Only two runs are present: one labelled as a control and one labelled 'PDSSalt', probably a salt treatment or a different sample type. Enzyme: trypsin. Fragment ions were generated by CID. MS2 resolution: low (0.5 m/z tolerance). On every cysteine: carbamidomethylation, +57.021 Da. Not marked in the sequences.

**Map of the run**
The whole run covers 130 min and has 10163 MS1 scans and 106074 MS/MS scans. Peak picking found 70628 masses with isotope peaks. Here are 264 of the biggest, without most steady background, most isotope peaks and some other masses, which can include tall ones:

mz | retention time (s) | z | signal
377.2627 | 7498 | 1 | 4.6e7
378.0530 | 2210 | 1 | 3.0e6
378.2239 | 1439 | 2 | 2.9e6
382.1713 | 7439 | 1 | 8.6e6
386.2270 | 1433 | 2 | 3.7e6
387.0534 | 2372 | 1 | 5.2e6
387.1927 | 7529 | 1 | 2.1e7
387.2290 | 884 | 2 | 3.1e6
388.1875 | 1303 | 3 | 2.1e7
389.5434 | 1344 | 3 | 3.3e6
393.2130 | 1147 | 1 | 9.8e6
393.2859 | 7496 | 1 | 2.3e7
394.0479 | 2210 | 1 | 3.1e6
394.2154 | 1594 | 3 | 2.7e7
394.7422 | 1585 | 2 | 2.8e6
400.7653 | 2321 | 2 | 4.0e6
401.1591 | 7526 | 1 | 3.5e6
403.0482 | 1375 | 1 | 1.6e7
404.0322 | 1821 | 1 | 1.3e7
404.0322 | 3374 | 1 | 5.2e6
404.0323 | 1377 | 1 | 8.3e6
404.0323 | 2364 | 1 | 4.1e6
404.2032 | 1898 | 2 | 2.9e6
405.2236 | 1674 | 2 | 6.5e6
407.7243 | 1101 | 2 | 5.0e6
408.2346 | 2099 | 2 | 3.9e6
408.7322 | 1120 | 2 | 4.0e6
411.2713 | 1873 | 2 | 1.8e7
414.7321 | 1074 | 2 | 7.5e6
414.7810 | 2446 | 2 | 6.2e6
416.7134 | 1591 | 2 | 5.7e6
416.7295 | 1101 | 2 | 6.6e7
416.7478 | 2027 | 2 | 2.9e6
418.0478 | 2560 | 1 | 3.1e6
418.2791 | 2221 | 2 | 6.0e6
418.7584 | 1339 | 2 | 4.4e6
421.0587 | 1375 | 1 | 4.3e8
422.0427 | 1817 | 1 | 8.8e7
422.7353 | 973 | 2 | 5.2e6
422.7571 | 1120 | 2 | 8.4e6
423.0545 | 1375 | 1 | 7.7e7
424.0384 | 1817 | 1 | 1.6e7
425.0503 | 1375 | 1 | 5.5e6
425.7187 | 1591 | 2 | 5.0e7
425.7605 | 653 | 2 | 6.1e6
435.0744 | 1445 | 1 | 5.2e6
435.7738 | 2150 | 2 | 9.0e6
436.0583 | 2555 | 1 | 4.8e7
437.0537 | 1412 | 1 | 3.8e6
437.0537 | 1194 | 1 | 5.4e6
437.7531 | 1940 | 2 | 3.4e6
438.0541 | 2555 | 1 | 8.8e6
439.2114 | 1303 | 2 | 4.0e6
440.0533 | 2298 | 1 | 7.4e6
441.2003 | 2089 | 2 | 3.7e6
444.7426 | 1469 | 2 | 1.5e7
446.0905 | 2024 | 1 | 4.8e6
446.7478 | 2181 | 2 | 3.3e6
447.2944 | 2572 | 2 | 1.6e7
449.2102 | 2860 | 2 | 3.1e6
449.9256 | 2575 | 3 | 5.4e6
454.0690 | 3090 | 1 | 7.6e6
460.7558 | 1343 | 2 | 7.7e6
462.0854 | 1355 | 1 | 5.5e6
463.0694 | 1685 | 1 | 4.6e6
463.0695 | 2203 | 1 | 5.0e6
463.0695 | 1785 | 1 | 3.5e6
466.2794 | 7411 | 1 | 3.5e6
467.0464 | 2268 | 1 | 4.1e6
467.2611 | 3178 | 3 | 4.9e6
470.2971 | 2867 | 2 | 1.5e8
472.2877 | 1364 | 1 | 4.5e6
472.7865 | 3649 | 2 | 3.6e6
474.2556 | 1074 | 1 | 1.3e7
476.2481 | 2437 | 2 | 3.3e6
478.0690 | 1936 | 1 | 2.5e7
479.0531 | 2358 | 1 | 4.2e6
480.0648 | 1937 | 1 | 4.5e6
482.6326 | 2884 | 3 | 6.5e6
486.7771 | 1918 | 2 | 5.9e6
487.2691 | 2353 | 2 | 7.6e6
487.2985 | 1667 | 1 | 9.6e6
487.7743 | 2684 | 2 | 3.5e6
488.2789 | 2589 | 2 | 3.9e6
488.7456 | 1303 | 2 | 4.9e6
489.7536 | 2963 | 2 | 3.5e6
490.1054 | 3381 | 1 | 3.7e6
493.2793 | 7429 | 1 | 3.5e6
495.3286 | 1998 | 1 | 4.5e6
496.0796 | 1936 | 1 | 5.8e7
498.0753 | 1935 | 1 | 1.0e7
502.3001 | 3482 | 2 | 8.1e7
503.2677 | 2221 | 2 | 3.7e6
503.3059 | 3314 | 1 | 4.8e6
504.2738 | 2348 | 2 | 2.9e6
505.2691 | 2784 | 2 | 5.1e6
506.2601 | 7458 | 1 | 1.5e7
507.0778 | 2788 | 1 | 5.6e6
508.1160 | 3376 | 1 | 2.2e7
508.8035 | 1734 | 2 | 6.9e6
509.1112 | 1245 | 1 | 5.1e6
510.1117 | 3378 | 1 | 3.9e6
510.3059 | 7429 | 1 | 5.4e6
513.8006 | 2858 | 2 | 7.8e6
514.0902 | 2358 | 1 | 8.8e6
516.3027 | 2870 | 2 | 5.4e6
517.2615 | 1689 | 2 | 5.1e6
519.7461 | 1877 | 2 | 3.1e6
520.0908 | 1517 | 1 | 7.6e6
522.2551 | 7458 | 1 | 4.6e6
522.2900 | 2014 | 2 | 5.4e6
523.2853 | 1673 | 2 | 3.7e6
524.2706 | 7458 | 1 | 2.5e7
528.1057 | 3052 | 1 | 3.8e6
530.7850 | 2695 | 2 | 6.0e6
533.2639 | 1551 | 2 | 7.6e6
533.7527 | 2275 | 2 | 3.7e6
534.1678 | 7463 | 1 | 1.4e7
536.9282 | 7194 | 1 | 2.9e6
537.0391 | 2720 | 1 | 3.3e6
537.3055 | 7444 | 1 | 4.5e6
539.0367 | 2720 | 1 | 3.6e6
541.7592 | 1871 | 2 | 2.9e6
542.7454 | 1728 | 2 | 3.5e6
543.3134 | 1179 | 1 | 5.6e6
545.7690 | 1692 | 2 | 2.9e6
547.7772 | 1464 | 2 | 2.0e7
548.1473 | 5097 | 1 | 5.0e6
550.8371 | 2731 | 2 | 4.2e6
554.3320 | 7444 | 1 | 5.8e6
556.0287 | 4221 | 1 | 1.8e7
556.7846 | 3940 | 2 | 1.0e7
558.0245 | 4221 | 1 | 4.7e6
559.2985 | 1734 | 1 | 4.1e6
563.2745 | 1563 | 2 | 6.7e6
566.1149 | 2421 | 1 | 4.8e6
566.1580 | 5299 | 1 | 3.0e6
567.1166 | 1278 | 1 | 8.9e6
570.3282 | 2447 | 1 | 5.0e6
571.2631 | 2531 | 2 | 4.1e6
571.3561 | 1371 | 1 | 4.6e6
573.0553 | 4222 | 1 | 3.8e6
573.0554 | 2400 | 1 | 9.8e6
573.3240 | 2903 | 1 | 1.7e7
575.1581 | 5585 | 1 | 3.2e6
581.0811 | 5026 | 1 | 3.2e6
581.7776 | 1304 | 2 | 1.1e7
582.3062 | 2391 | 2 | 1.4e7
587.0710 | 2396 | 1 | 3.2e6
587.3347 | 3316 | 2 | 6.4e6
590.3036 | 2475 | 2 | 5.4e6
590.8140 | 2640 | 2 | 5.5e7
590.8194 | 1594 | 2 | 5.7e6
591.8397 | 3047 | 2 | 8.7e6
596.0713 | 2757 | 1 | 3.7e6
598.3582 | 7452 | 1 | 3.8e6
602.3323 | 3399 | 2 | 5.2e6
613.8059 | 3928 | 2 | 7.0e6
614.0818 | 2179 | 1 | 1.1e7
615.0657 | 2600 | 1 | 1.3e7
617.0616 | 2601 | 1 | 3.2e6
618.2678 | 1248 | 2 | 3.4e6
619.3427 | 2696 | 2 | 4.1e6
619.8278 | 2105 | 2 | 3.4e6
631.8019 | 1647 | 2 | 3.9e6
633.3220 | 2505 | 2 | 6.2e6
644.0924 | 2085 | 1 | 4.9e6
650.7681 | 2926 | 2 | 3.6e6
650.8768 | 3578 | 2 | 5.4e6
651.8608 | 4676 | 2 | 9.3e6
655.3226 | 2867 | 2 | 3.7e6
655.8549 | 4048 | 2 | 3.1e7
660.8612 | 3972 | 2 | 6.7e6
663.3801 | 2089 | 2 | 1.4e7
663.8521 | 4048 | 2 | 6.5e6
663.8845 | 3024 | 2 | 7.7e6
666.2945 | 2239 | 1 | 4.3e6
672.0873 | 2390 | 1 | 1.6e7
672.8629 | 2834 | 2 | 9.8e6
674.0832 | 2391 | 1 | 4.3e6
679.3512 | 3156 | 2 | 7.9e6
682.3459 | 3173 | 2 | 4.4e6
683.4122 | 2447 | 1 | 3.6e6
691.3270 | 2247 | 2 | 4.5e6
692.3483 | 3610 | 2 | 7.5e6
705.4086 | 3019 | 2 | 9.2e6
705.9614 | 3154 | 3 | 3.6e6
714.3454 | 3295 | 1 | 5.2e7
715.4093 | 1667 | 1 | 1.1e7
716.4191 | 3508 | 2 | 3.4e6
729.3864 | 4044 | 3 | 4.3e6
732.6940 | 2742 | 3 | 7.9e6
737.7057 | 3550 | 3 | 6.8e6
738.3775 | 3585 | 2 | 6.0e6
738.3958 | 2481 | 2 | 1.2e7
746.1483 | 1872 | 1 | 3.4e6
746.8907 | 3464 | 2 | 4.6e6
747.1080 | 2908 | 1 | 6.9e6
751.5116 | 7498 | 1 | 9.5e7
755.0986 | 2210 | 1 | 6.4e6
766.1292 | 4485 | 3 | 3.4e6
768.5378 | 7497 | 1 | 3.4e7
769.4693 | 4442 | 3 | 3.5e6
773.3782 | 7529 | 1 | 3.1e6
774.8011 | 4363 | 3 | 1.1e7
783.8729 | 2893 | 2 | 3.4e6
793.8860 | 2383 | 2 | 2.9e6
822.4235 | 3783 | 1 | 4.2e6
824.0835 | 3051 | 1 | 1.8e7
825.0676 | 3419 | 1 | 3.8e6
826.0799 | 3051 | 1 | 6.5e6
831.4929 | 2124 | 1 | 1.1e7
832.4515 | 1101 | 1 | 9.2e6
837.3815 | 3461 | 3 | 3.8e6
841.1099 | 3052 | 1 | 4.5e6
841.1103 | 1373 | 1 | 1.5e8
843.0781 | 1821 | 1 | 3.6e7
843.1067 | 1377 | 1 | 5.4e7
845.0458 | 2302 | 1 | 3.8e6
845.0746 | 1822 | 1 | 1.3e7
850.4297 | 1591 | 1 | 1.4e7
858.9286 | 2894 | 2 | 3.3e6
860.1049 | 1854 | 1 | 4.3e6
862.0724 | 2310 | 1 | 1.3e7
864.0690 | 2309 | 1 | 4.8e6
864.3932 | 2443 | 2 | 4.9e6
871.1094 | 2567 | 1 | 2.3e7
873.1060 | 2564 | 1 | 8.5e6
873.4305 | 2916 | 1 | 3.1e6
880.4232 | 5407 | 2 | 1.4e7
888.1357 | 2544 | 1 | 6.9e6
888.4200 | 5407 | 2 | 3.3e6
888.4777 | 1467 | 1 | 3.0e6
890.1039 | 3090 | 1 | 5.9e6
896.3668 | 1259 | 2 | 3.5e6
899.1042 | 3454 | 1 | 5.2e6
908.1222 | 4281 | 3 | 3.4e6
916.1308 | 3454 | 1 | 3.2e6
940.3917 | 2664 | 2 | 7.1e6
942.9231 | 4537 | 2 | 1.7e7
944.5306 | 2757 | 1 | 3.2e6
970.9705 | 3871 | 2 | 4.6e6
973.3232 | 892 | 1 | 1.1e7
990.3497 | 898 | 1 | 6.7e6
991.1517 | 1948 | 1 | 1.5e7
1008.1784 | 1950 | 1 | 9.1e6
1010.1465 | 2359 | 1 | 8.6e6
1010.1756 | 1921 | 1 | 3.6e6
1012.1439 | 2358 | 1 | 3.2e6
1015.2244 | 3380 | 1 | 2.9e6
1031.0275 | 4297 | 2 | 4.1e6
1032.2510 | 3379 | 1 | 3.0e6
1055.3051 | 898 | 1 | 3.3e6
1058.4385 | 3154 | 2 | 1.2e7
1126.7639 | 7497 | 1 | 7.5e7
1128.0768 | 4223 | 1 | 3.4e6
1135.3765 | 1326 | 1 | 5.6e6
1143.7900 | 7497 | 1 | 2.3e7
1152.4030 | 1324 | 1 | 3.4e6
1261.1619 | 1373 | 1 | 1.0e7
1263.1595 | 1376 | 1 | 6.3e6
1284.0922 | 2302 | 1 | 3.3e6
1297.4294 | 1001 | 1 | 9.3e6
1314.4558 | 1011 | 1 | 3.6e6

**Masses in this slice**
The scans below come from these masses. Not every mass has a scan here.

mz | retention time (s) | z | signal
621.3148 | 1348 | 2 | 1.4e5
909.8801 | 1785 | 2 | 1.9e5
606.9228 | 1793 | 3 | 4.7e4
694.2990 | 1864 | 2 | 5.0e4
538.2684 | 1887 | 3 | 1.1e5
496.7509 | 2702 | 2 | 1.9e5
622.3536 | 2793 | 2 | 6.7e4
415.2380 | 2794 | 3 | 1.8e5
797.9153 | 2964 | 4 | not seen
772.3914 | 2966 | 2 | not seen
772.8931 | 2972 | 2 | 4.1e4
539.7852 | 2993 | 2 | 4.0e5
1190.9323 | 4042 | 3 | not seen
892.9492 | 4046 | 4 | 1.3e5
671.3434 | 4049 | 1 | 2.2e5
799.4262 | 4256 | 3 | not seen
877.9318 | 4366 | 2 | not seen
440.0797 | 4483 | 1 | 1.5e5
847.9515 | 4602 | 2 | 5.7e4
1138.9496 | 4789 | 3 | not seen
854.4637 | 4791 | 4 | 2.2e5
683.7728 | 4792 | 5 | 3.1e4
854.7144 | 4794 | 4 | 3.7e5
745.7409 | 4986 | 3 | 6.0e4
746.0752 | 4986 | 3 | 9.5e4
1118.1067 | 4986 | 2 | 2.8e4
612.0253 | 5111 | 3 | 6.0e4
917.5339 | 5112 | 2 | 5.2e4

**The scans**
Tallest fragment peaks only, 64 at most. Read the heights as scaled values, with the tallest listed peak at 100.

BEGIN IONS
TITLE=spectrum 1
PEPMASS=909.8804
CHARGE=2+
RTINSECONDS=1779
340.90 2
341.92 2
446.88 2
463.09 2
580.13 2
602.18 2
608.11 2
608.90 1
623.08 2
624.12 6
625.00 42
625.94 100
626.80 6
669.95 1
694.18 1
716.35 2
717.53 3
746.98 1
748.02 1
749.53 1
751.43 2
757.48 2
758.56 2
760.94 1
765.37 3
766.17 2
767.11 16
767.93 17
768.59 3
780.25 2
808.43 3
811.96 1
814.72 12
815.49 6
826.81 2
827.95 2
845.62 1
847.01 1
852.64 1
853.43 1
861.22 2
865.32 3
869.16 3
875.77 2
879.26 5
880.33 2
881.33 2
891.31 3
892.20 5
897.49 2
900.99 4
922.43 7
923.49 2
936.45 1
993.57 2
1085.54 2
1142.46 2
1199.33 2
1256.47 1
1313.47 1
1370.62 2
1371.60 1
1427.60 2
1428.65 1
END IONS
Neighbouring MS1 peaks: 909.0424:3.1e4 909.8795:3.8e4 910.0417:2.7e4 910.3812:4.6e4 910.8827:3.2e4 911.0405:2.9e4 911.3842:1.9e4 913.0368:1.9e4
Assignment: GGGGYGGGGGGYGGGGGGYGGQR [90%]
Peak assignments:
- 716.35: b11-H2O
- 751.43: y8
- 808.43: y9
- 865.32: y10
- 879.26: b12-H2O
- 880.33: b12-H2O+i
- 900.99: prec-H2O^2
- 922.43: y11
- 923.49: y11+i
- 1085.54: y12
- 1427.60: y18
- 1428.65: y18+i

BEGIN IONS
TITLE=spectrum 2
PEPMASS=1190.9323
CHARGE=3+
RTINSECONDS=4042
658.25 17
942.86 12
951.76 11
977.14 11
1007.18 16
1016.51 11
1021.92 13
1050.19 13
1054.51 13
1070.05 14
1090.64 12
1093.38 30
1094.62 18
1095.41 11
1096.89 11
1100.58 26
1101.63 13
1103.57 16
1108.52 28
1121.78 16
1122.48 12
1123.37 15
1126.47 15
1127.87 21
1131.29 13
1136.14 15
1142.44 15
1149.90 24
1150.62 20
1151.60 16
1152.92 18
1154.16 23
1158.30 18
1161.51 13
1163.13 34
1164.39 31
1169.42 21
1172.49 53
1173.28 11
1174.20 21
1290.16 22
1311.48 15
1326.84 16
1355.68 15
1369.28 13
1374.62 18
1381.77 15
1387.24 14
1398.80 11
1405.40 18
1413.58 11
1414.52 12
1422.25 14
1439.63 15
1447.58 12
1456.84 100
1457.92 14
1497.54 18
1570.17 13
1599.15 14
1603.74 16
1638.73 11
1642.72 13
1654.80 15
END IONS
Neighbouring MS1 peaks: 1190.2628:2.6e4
Assignment: TTAVGAEIAHSFSSNENTITVGTQHELDPLTTVK picked at isotope +2 [90%]
Peak assignments:
- 658.25: y6
- 1016.51: b20^2
- 1093.38: y31-H2O^3
- 1381.77: y12
- 1398.80: b27^2
- 1413.58: y26^2
- 1570.17: y29^2
- 1599.15: y30^2
- 1638.73: y15

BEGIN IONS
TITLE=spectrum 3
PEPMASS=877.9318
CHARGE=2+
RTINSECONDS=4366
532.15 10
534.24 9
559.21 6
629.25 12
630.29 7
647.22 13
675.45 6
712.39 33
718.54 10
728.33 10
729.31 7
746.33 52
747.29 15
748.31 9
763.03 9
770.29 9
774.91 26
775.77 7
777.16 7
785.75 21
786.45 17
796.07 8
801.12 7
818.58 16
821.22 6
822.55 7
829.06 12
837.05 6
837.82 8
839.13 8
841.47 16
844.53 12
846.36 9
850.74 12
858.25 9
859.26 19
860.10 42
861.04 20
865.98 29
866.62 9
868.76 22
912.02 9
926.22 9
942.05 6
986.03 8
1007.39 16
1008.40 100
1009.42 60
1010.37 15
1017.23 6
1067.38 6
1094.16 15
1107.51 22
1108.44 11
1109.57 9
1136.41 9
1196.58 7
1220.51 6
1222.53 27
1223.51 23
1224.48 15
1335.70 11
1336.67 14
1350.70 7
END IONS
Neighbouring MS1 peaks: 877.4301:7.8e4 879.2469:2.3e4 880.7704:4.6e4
Assignment: LASFLDVPFTEEEEK picked at isotope +1 [99%]
Peak assignments:
- 532.15: b5
- 534.24: y4
- 629.25: b6-H2O
- 647.22: b6
- 728.33: b7-H2O
- 746.33: b7
- 1008.40: y8
- 1009.42: y8+i
- 1107.51: y9
- 1108.44: y9+i
- 1220.51: b11
- 1222.53: y10
- 1223.51: y10+i
- 1335.70: y11

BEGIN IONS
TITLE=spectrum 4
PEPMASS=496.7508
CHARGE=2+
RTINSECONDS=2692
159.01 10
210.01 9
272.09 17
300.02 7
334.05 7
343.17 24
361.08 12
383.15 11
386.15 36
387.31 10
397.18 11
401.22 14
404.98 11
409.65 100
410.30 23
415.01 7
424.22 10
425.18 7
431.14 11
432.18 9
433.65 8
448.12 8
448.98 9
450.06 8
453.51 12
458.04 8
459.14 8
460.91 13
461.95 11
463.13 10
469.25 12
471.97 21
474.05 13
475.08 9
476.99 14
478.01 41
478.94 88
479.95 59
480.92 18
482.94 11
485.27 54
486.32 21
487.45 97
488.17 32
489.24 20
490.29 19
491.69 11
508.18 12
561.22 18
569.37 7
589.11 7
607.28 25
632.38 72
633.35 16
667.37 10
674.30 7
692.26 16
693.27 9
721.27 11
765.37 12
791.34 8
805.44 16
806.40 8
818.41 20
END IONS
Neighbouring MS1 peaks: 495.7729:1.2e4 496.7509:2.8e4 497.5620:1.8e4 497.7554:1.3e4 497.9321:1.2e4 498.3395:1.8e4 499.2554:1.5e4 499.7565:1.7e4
Assignment: SSWFVNPR [99%]
Peak assignments:
- 159.01: imm. W
- 272.09: y2
- 343.17: b3-H2O
- 361.08: b3
- 386.15: y3
- 387.31: y3+i
- 409.65: y6^2
- 485.27: y4
- 486.32: y4+i
- 487.45: prec-H2O^2
- 508.18: b4
- 589.11: b5-H2O
- 607.28: b5
- 632.38: y5
- 633.35: y5+i
- 721.27: b6
- 818.41: y6 or b7

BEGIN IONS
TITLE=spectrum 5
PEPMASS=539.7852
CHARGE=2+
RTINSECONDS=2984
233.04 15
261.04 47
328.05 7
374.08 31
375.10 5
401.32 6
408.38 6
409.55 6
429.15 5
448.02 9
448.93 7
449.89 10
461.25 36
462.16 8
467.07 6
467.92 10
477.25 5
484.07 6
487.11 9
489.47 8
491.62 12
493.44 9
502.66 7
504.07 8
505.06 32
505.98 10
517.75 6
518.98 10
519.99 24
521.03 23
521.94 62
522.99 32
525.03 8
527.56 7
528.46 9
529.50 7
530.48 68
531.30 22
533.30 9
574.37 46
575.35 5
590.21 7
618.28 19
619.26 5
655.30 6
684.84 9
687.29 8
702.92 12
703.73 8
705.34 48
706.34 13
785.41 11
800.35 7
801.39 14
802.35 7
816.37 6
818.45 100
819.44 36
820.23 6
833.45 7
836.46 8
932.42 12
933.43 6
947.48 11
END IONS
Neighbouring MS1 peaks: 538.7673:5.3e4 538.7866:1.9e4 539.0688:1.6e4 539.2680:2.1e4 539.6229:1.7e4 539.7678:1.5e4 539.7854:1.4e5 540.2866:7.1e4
Assignment: MELMLSQVK [99%]
Peak assignments:
- 233.04: a2
- 261.04: b2
- 374.08: b3 or y3
- 461.25: y4
- 462.16: y4+i
- 477.25: a4
- 487.11: b4-H2O
- 505.06: b4
- 505.98: b4+i
- 530.48: prec-H2O^2
- 574.37: y5
- 575.35: y5+i
- 618.28: b5
- 619.26: b5+i
- 687.29: b6-H2O
- 705.34: y6
- 706.34: y6+i
- 800.35: y7-H2O
- 801.39: y7-NH3
- 802.35: y7-NH3+i
- 816.37: b7-NH3
- 818.45: y7
- 819.44: y7+i
- 833.45: b7
- 932.42: b8
- 933.43: b8+i
- 947.48: y8

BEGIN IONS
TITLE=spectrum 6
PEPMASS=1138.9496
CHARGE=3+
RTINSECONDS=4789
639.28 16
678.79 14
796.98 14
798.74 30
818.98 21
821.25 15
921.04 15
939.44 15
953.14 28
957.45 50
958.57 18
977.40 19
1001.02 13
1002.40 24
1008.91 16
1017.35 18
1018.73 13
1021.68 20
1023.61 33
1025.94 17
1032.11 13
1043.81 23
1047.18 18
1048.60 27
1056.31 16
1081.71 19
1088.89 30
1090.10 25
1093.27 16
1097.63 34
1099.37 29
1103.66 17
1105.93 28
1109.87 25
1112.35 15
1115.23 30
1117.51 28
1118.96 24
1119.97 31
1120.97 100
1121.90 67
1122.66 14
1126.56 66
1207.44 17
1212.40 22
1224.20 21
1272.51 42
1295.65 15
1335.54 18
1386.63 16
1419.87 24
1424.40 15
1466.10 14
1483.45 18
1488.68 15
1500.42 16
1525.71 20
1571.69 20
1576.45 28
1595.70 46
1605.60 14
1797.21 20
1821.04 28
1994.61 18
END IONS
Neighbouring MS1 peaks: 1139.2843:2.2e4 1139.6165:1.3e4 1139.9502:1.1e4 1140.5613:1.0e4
Assignment: IVLAASGVDHDELVSIAEPLLSDIPTATGTGKPK [60%]
Peak assignments:
- 939.44: y10-H2O
- 957.45: y10
- 958.57: y10+i
- 1207.44: b12
- 1272.51: y13
- 1295.65: y25^2
- 1488.68: b15-H2O
- 1595.70: y16

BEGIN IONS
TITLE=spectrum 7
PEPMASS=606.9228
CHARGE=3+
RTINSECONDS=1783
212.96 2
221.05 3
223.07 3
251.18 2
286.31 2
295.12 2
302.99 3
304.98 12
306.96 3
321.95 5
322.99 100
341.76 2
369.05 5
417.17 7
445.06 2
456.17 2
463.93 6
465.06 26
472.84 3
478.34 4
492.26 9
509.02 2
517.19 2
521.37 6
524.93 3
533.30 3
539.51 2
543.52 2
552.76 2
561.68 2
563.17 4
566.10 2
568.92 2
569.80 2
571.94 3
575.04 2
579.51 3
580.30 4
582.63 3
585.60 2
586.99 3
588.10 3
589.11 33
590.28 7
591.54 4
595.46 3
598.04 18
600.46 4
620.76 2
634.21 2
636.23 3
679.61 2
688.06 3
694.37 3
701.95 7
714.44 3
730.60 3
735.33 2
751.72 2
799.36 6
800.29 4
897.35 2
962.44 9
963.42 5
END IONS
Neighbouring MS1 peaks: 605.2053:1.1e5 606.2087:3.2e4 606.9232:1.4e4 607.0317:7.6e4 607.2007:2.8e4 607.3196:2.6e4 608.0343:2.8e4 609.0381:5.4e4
Assignment: GGGGYGGGGGGYGGGGGGYGGQR [90%]
Peak assignments:
- 417.17: y4
- 571.94: y13^2
- 580.30: y5
- 600.46: y14^2
- 694.37: y7
- 714.44: y18^2
- 897.35: b12

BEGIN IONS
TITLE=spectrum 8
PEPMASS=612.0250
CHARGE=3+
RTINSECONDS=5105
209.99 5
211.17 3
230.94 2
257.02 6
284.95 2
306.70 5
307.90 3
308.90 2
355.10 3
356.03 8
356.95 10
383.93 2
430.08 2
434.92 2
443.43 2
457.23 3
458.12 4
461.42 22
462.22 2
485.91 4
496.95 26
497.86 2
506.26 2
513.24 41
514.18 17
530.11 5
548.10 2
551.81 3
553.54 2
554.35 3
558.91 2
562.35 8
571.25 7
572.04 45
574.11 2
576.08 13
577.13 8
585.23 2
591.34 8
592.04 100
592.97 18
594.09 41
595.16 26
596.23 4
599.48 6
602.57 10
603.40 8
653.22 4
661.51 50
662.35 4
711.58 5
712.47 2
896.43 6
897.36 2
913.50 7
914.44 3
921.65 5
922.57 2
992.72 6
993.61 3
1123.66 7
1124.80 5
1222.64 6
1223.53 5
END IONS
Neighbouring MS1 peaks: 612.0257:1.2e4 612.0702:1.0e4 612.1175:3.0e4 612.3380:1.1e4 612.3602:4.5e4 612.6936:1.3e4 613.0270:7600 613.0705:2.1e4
Assignment: VNMILDNLPLVVPIQR [90%]
Peak assignments:
- 306.70: y5^2
- 356.03: y6^2
- 457.23: b8^2
- 458.12: b4
- 461.42: y8^2
- 496.95: b9-H2O^2
- 513.24: y4
- 514.18: y4+i
- 562.35: b10^2
- 571.25: b5
- 661.51: b12^2
- 896.43: b8-NH3
- 897.36: b8-NH3+i
- 913.50: b8
- 914.44: b8+i
- 921.65: y8
- 922.57: y8+i
- 1123.66: b10
- 1124.80: b10+i
- 1222.64: b11
- 1223.53: b11+i

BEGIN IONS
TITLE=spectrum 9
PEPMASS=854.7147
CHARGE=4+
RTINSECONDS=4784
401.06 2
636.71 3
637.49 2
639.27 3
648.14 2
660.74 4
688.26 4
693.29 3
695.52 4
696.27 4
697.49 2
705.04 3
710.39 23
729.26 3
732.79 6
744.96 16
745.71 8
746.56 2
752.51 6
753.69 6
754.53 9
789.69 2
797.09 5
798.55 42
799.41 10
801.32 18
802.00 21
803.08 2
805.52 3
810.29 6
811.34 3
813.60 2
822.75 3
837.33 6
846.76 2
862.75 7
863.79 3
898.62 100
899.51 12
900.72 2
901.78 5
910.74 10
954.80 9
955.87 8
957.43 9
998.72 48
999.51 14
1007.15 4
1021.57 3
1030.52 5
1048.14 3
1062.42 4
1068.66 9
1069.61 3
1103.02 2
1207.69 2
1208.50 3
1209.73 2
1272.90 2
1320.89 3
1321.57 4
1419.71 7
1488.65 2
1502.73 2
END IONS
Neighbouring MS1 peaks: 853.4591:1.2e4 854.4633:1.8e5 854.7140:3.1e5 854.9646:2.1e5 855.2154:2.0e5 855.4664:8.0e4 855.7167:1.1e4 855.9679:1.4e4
Assignment: IVLAASGVDHDELVSIAEPLLSDIPTATGTGKPK picked at isotope +1 [90%]
Peak assignments:
- 688.26: y7
- 710.39: b14^2
- 744.96: b15-H2O^2
- 798.55: y16^2
- 898.62: y18^2
- 910.74: b18^2
- 957.43: y10
- 998.72: y20^2
- 1048.14: y21^2
- 1068.66: y32^3
- 1207.69: b12
- 1419.71: b14

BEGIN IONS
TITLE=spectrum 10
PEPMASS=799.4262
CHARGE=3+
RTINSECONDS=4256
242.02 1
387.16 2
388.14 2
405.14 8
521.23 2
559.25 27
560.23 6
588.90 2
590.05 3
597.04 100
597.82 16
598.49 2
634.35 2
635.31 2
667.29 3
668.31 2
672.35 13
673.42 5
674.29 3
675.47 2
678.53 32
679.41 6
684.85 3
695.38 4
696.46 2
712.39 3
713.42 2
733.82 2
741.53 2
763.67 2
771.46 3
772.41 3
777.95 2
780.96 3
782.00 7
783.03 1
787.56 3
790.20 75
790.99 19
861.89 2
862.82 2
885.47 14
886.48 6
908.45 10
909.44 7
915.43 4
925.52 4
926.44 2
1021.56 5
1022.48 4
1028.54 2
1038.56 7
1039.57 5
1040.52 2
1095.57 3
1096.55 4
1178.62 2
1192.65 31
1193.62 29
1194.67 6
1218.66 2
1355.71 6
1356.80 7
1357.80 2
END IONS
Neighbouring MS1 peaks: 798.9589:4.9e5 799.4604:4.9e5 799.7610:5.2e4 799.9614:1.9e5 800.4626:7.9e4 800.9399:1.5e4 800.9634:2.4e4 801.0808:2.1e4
Assignment: KEVEDLEAGGIQVIQIDEAALR [90%]
Peak assignments:
- 559.25: y5
- 560.23: y5+i
- 741.53: b14^2
- 787.56: y7
- 861.89: b16^2
- 915.43: y8

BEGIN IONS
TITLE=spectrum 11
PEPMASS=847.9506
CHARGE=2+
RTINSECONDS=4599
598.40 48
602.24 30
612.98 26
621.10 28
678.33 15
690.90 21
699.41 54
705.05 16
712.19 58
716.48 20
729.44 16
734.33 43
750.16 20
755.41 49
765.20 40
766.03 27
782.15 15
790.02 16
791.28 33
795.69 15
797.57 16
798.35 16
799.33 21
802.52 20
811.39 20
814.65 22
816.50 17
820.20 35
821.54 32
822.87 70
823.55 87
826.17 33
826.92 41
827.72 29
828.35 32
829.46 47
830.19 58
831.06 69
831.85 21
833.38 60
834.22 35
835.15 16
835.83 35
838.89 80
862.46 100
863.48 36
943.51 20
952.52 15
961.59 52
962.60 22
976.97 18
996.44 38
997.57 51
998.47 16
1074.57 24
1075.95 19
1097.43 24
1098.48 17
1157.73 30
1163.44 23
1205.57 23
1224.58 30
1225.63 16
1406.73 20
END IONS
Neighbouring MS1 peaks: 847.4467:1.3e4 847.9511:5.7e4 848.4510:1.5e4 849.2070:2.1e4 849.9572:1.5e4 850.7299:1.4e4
Assignment: DFTQELVYTPLVAAK [99%]
Peak assignments:
- 598.40: y6
- 602.24: y11^2
- 621.10: b5
- 699.41: y7
- 734.33: b6
- 833.38: b7
- 834.22: b7+i
- 838.89: prec-H2O^2
- 862.46: y8
- 863.48: y8+i
- 943.51: y9-H2O
- 961.59: y9
- 962.60: y9+i
- 996.44: b8
- 1074.57: y10
- 1097.43: b9
- 1098.48: b9+i
- 1406.73: b12

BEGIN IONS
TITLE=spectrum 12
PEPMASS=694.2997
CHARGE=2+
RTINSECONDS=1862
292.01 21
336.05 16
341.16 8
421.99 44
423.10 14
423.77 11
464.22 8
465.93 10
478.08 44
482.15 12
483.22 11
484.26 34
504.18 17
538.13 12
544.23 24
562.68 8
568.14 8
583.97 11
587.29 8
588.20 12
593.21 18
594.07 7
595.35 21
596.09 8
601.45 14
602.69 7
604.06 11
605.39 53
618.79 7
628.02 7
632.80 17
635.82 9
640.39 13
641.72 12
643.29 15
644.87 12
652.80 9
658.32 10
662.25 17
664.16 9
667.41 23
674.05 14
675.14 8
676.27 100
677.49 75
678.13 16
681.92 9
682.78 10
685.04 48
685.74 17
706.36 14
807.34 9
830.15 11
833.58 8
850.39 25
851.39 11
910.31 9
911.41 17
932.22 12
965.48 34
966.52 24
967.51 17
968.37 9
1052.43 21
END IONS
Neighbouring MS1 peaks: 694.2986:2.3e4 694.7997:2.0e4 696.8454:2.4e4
Assignment: (pyro)-QSHSDGSLDTMAR [99%]
Peak assignments:
- 336.05: b3
- 423.10: b4
- 478.08: y4
- 538.13: b5
- 562.68: b11-H2O^2
- 593.21: y5
- 594.07: y5+i
- 664.16: b7-H2O
- 685.04: prec-H2O^2
- 706.36: y6
- 850.39: y8
- 851.39: y8+i
- 910.31: b9
- 965.48: y9
- 966.52: y9+i
- 1052.43: y10

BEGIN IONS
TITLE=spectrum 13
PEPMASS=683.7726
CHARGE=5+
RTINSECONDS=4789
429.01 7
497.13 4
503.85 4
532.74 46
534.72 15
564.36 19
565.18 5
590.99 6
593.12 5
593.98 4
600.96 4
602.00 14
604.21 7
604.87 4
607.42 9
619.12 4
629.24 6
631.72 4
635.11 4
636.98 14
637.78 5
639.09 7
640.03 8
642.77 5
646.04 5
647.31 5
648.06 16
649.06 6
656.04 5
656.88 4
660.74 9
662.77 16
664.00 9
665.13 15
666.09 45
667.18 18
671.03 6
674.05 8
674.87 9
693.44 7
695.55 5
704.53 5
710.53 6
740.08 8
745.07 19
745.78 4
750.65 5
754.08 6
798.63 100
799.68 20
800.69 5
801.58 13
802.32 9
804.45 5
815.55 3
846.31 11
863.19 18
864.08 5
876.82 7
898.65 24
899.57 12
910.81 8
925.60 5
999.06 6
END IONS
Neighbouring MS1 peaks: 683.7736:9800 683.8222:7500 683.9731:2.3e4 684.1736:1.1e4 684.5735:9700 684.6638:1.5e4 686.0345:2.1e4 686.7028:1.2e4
Assignment: IVLAASGVDHDELVSIAEPLLSDIPTATGTGKPK [90%]
Peak assignments:
- 636.98: y13^2 or y19^3
- 666.09: y20^3
- 798.63: y16^2
- 846.31: b17^2
- 863.19: y17^2
- 898.65: y18^2

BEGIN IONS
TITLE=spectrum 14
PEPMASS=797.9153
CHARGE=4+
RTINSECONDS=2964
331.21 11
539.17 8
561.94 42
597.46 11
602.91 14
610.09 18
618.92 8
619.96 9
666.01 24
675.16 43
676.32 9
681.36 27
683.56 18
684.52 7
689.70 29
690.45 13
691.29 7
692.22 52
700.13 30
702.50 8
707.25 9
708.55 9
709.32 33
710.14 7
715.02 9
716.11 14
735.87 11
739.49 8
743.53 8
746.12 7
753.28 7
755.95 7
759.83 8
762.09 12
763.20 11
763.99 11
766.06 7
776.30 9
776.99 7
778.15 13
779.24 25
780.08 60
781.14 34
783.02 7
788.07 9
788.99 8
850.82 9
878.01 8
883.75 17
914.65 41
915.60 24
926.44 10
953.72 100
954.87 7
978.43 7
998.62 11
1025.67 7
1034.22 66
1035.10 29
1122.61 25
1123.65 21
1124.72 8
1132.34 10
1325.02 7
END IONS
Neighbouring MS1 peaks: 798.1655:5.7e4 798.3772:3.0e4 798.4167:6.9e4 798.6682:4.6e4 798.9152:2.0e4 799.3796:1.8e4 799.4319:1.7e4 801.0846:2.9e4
Assignment: MRNPDEKPIFIETQQPAAPVQQEPIPSK [90%]
Peak assignments:
- 331.21: y3
- 561.94: y10^2
- 597.46: y11^2
- 610.09: b15^3
- 681.36: y13^2
- 735.87: b12^2
- 743.53: b6
- 850.82: b14^2 or y16-H2O^2
- 883.75: b23^3
- 914.65: b15^2
- 926.44: y8
- 953.72: b25^3
- 998.62: b17^2
- 1034.22: b18^2
- 1122.61: y10
- 1123.65: y10+i
- 1132.34: b20^2
- 1325.02: b23^2

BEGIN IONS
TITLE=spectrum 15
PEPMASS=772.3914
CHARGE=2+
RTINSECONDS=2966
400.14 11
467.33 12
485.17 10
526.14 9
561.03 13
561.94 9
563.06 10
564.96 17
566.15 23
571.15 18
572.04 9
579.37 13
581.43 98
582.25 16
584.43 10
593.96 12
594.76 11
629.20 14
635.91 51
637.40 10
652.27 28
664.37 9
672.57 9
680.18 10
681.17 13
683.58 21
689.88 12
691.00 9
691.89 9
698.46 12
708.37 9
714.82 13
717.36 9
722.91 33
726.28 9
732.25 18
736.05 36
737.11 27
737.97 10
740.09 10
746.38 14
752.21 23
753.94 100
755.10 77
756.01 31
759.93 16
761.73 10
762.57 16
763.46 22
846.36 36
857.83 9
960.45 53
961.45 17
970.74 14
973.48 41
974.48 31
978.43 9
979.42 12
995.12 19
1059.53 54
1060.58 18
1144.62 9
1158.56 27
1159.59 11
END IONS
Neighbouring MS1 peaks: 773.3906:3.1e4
Assignment: EAGQVVNPALEAMSK [99%]
Peak assignments:
- 485.17: b5
- 566.15: b6-H2O
- 763.46: prec-H2O^2
- 846.36: y8
- 960.45: y9
- 979.42: b10
- 1059.53: y10
- 1060.58: y10+i
- 1158.56: y11
- 1159.59: y11+i

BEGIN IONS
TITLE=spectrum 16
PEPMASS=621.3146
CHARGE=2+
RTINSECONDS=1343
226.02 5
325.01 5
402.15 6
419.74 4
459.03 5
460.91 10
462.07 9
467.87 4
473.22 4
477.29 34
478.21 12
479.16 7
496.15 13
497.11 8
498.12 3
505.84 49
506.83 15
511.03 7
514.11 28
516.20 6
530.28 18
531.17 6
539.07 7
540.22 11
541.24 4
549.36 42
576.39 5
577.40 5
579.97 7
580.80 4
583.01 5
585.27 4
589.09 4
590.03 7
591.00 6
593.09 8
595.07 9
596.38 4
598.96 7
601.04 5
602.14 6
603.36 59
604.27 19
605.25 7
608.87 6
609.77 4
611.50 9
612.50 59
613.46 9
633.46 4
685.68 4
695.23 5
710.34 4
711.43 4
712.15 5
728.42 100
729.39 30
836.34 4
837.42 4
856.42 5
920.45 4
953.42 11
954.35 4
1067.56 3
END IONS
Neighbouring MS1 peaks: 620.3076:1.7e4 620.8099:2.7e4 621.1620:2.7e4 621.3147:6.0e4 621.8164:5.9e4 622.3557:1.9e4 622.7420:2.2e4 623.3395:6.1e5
Assignment: GSSGPQPTGANIR [99%]
Peak assignments:
- 402.15: y3
- 473.22: y4
- 477.29: y9^2
- 496.15: b6-H2O
- 505.84: y10^2
- 514.11: b6
- 530.28: y5
- 531.17: y5+i
- 540.22: y11-H2O^2
- 549.36: y11^2
- 593.09: y12^2 or b7-H2O
- 612.50: prec-H2O^2
- 695.23: b8-NH3
- 710.34: y7-H2O
- 728.42: y7
- 729.39: y7+i
- 856.42: y8
- 953.42: y9
- 1067.56: b12

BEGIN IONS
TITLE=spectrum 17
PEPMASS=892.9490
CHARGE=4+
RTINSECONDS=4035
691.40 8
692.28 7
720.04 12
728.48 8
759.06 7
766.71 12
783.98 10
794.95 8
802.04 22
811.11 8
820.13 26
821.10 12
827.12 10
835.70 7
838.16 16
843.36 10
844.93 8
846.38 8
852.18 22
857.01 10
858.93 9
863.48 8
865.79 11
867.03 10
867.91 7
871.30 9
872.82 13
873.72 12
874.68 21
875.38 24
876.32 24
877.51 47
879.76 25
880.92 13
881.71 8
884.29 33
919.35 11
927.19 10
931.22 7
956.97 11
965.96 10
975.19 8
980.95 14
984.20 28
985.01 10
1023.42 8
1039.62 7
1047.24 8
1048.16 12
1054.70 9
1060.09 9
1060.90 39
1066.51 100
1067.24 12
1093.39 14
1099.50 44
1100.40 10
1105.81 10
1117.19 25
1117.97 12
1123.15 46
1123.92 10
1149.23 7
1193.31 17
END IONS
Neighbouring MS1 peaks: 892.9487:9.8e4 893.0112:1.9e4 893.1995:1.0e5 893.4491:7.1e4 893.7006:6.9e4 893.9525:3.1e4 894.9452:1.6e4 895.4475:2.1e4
Assignment: TTAVGAEIAHSFSSNENTITVGTQHELDPLTTVK [99%]
Peak assignments:
- 802.04: b16^2
- 858.93: b17^2
- 927.19: y17^2
- 965.96: b19^2
- 984.20: y18^2
- 1039.62: y19-H2O^2
- 1066.51: b21^2 or y30^3
- 1099.50: y31^3
- 1105.81: y20^2
- 1123.15: y32^3
- 1149.23: y21^2

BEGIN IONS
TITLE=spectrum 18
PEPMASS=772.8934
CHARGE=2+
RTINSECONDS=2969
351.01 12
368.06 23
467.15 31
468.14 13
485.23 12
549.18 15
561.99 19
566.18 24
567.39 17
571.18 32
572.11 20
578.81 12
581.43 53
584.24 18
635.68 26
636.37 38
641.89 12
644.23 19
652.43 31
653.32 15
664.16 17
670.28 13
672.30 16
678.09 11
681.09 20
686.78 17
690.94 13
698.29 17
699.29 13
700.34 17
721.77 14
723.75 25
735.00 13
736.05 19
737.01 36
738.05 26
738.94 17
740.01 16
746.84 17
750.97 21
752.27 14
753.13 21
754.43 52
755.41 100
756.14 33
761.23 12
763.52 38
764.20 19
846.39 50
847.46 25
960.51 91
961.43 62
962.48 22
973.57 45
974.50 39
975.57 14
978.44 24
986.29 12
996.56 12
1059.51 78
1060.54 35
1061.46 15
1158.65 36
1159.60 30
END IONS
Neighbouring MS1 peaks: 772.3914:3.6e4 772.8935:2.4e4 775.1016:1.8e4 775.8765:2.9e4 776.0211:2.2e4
Assignment: EAGQVVNPALEAMSK picked at isotope +1 [99%]
Peak assignments:
- 368.06: b4-H2O
- 467.15: b5-H2O
- 485.23: b5
- 566.18: b6-H2O
- 584.24: b6
- 672.30: y13^2
- 698.29: b7
- 763.52: prec-H2O^2
- 846.39: y8
- 847.46: y8+i
- 960.51: y9
- 961.43: y9+i
- 1059.51: y10
- 1060.54: y10+i
- 1158.65: y11
- 1159.60: y11+i

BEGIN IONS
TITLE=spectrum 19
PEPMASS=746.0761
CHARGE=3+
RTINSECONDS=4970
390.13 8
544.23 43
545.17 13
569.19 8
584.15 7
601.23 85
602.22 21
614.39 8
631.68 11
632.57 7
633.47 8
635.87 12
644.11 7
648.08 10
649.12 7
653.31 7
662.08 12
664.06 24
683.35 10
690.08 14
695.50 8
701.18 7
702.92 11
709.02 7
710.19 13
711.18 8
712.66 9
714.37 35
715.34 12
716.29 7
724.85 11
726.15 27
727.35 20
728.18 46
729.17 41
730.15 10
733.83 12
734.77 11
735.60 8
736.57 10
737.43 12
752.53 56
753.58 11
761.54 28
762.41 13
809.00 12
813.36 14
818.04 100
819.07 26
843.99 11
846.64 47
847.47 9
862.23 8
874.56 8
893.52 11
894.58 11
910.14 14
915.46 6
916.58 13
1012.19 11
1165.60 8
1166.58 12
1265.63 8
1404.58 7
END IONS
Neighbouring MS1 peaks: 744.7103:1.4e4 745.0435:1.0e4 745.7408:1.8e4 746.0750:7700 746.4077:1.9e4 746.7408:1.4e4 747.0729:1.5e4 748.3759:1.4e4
Assignment: TGINPAQIGDVVVGTVLGPGSQR picked at isotope +1 [50%]; or TGINPAEIGDVVVGTVLGPGSQR [40%]
The evidence is split between these peptides.
Peak assignments for the first candidate:
- 390.13: y3
- 544.23: y5
- 545.17: y5+i
- 584.15: y6-NH3
- 601.23: y6
- 602.22: y6+i
- 683.35: y14-H2O^2
- 702.92: b15-H2O^2
- 714.37: y7
- 715.34: y7+i
- 752.53: b16-H2O^2
- 761.54: b16^2
- 809.00: b17-H2O^2
- 813.36: y8
- 818.04: b17^2
- 846.64: b18^2
- 916.58: y19-H2O^2
- 1165.60: b12
- 1404.58: b15-H2O

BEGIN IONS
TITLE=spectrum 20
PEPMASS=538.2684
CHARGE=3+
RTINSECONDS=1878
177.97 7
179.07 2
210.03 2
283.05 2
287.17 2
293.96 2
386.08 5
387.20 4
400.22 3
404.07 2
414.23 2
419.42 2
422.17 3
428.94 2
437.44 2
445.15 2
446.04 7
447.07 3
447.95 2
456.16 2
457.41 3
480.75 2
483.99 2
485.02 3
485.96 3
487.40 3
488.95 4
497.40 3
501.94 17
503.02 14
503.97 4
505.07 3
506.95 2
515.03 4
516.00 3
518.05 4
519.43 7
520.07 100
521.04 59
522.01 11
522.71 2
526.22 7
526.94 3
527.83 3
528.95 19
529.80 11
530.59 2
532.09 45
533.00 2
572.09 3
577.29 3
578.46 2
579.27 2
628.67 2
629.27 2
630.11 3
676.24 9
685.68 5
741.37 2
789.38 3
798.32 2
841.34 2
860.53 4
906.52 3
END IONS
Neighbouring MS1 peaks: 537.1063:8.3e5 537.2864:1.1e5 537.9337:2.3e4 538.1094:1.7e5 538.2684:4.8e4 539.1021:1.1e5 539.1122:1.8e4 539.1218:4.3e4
Assignment: no reliable match

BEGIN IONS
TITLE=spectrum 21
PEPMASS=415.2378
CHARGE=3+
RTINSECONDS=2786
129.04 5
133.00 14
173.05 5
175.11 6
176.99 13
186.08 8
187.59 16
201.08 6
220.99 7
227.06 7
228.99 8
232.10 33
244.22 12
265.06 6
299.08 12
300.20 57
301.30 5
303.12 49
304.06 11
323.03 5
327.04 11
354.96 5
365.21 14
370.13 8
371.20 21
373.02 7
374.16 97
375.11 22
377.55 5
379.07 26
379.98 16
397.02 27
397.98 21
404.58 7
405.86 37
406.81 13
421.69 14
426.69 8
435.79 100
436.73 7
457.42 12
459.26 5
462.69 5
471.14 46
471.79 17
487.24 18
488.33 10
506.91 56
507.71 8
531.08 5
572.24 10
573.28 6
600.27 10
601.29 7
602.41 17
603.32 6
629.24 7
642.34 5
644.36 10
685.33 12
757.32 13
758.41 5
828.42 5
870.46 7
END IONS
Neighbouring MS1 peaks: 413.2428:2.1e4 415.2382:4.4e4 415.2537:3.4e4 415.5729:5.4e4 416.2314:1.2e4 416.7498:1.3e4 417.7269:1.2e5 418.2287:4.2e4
Assignment: GKDITELLAAGR [99%]
Peak assignments:
- 175.11: y1
- 186.08: b2
- 187.59: y4^2
- 232.10: y2
- 244.22: y5^2
- 303.12: y3
- 365.21: y7^2
- 370.13: b7-H2O^2
- 374.16: y4
- 375.11: y4+i
- 379.07: b7^2
- 426.69: b8-H2O^2
- 435.79: b8^2
- 471.14: b9^2
- 487.24: y5
- 506.91: b10^2
- 600.27: y6
- 644.36: b6
- 757.32: b7
- 758.41: b7+i
- 870.46: b8

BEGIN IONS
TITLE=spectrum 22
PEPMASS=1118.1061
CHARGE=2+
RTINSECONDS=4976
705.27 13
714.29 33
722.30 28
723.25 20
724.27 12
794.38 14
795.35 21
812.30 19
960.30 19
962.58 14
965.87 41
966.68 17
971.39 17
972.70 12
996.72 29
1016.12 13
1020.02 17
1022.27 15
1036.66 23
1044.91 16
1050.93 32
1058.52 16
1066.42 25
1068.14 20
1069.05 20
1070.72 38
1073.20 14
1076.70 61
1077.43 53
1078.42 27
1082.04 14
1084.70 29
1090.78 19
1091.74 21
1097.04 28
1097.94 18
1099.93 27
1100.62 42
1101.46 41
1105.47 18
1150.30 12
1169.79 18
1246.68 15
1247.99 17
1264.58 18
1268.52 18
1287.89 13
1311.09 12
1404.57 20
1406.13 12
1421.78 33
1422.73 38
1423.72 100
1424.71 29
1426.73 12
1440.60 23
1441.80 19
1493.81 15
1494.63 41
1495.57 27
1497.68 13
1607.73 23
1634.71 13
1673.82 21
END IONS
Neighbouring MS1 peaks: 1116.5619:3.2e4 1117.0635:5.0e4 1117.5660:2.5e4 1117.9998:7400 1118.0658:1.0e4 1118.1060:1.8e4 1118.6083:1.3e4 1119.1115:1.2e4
Assignment: TGINPAQIGDVVVGTVLGPGSQR [90%]
Peak assignments:
- 714.29: y7
- 795.35: b8
- 971.39: y10
- 1066.42: b11
- 1070.72: y11
- 1246.68: b13-H2O
- 1264.58: b13
- 1268.52: y13
- 1404.57: b15-H2O
- 1422.73: b15
- 1440.60: y15
- 1441.80: y15+i
- 1634.71: b17
- 1673.82: b18-H2O

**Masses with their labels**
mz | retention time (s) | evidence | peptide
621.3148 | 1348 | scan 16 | GSSGPQPTGANIR
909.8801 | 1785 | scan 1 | GGGGYGGGGGGYGGGGGGYGGQR
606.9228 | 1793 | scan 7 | GGGGYGGGGGGYGGGGGGYGGQR
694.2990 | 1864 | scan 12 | (pyro)-QSHSDGSLDTMAR
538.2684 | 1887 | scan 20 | unlabelled
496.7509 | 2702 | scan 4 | SSWFVNPR
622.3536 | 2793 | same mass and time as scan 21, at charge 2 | GKDITELLAAGR
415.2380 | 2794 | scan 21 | GKDITELLAAGR
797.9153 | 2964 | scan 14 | MRNPDEKPIFIETQQPAAPVQQEPIPSK
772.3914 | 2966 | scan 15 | EAGQVVNPALEAMSK
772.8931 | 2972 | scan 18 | EAGQVVNPALEAMSK picked at isotope +1
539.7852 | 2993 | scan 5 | MELMLSQVK
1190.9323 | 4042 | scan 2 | TTAVGAEIAHSFSSNENTITVGTQHELDPLTTVK picked at isotope +2
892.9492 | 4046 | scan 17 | TTAVGAEIAHSFSSNENTITVGTQHELDPLTTVK
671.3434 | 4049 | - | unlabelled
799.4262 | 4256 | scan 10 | KEVEDLEAGGIQVIQIDEAALR
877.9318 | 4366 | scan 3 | LASFLDVPFTEEEEK picked at isotope +1
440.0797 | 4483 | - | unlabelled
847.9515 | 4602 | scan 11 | DFTQELVYTPLVAAK
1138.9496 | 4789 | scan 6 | IVLAASGVDHDELVSIAEPLLSDIPTATGTGKPK (uncertain)
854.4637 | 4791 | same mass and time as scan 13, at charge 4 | IVLAASGVDHDELVSIAEPLLSDIPTATGTGKPK
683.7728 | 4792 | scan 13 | IVLAASGVDHDELVSIAEPLLSDIPTATGTGKPK
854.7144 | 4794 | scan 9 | IVLAASGVDHDELVSIAEPLLSDIPTATGTGKPK picked at isotope +1
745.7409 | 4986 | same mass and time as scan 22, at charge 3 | TGINPAQIGDVVVGTVLGPGSQR
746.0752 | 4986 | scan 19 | TGINPAQIGDVVVGTVLGPGSQR picked at isotope +1 (only a guess)
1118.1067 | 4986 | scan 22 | TGINPAQIGDVVVGTVLGPGSQR
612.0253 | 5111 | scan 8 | VNMILDNLPLVVPIQR
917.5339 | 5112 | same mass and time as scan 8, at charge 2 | VNMILDNLPLVVPIQR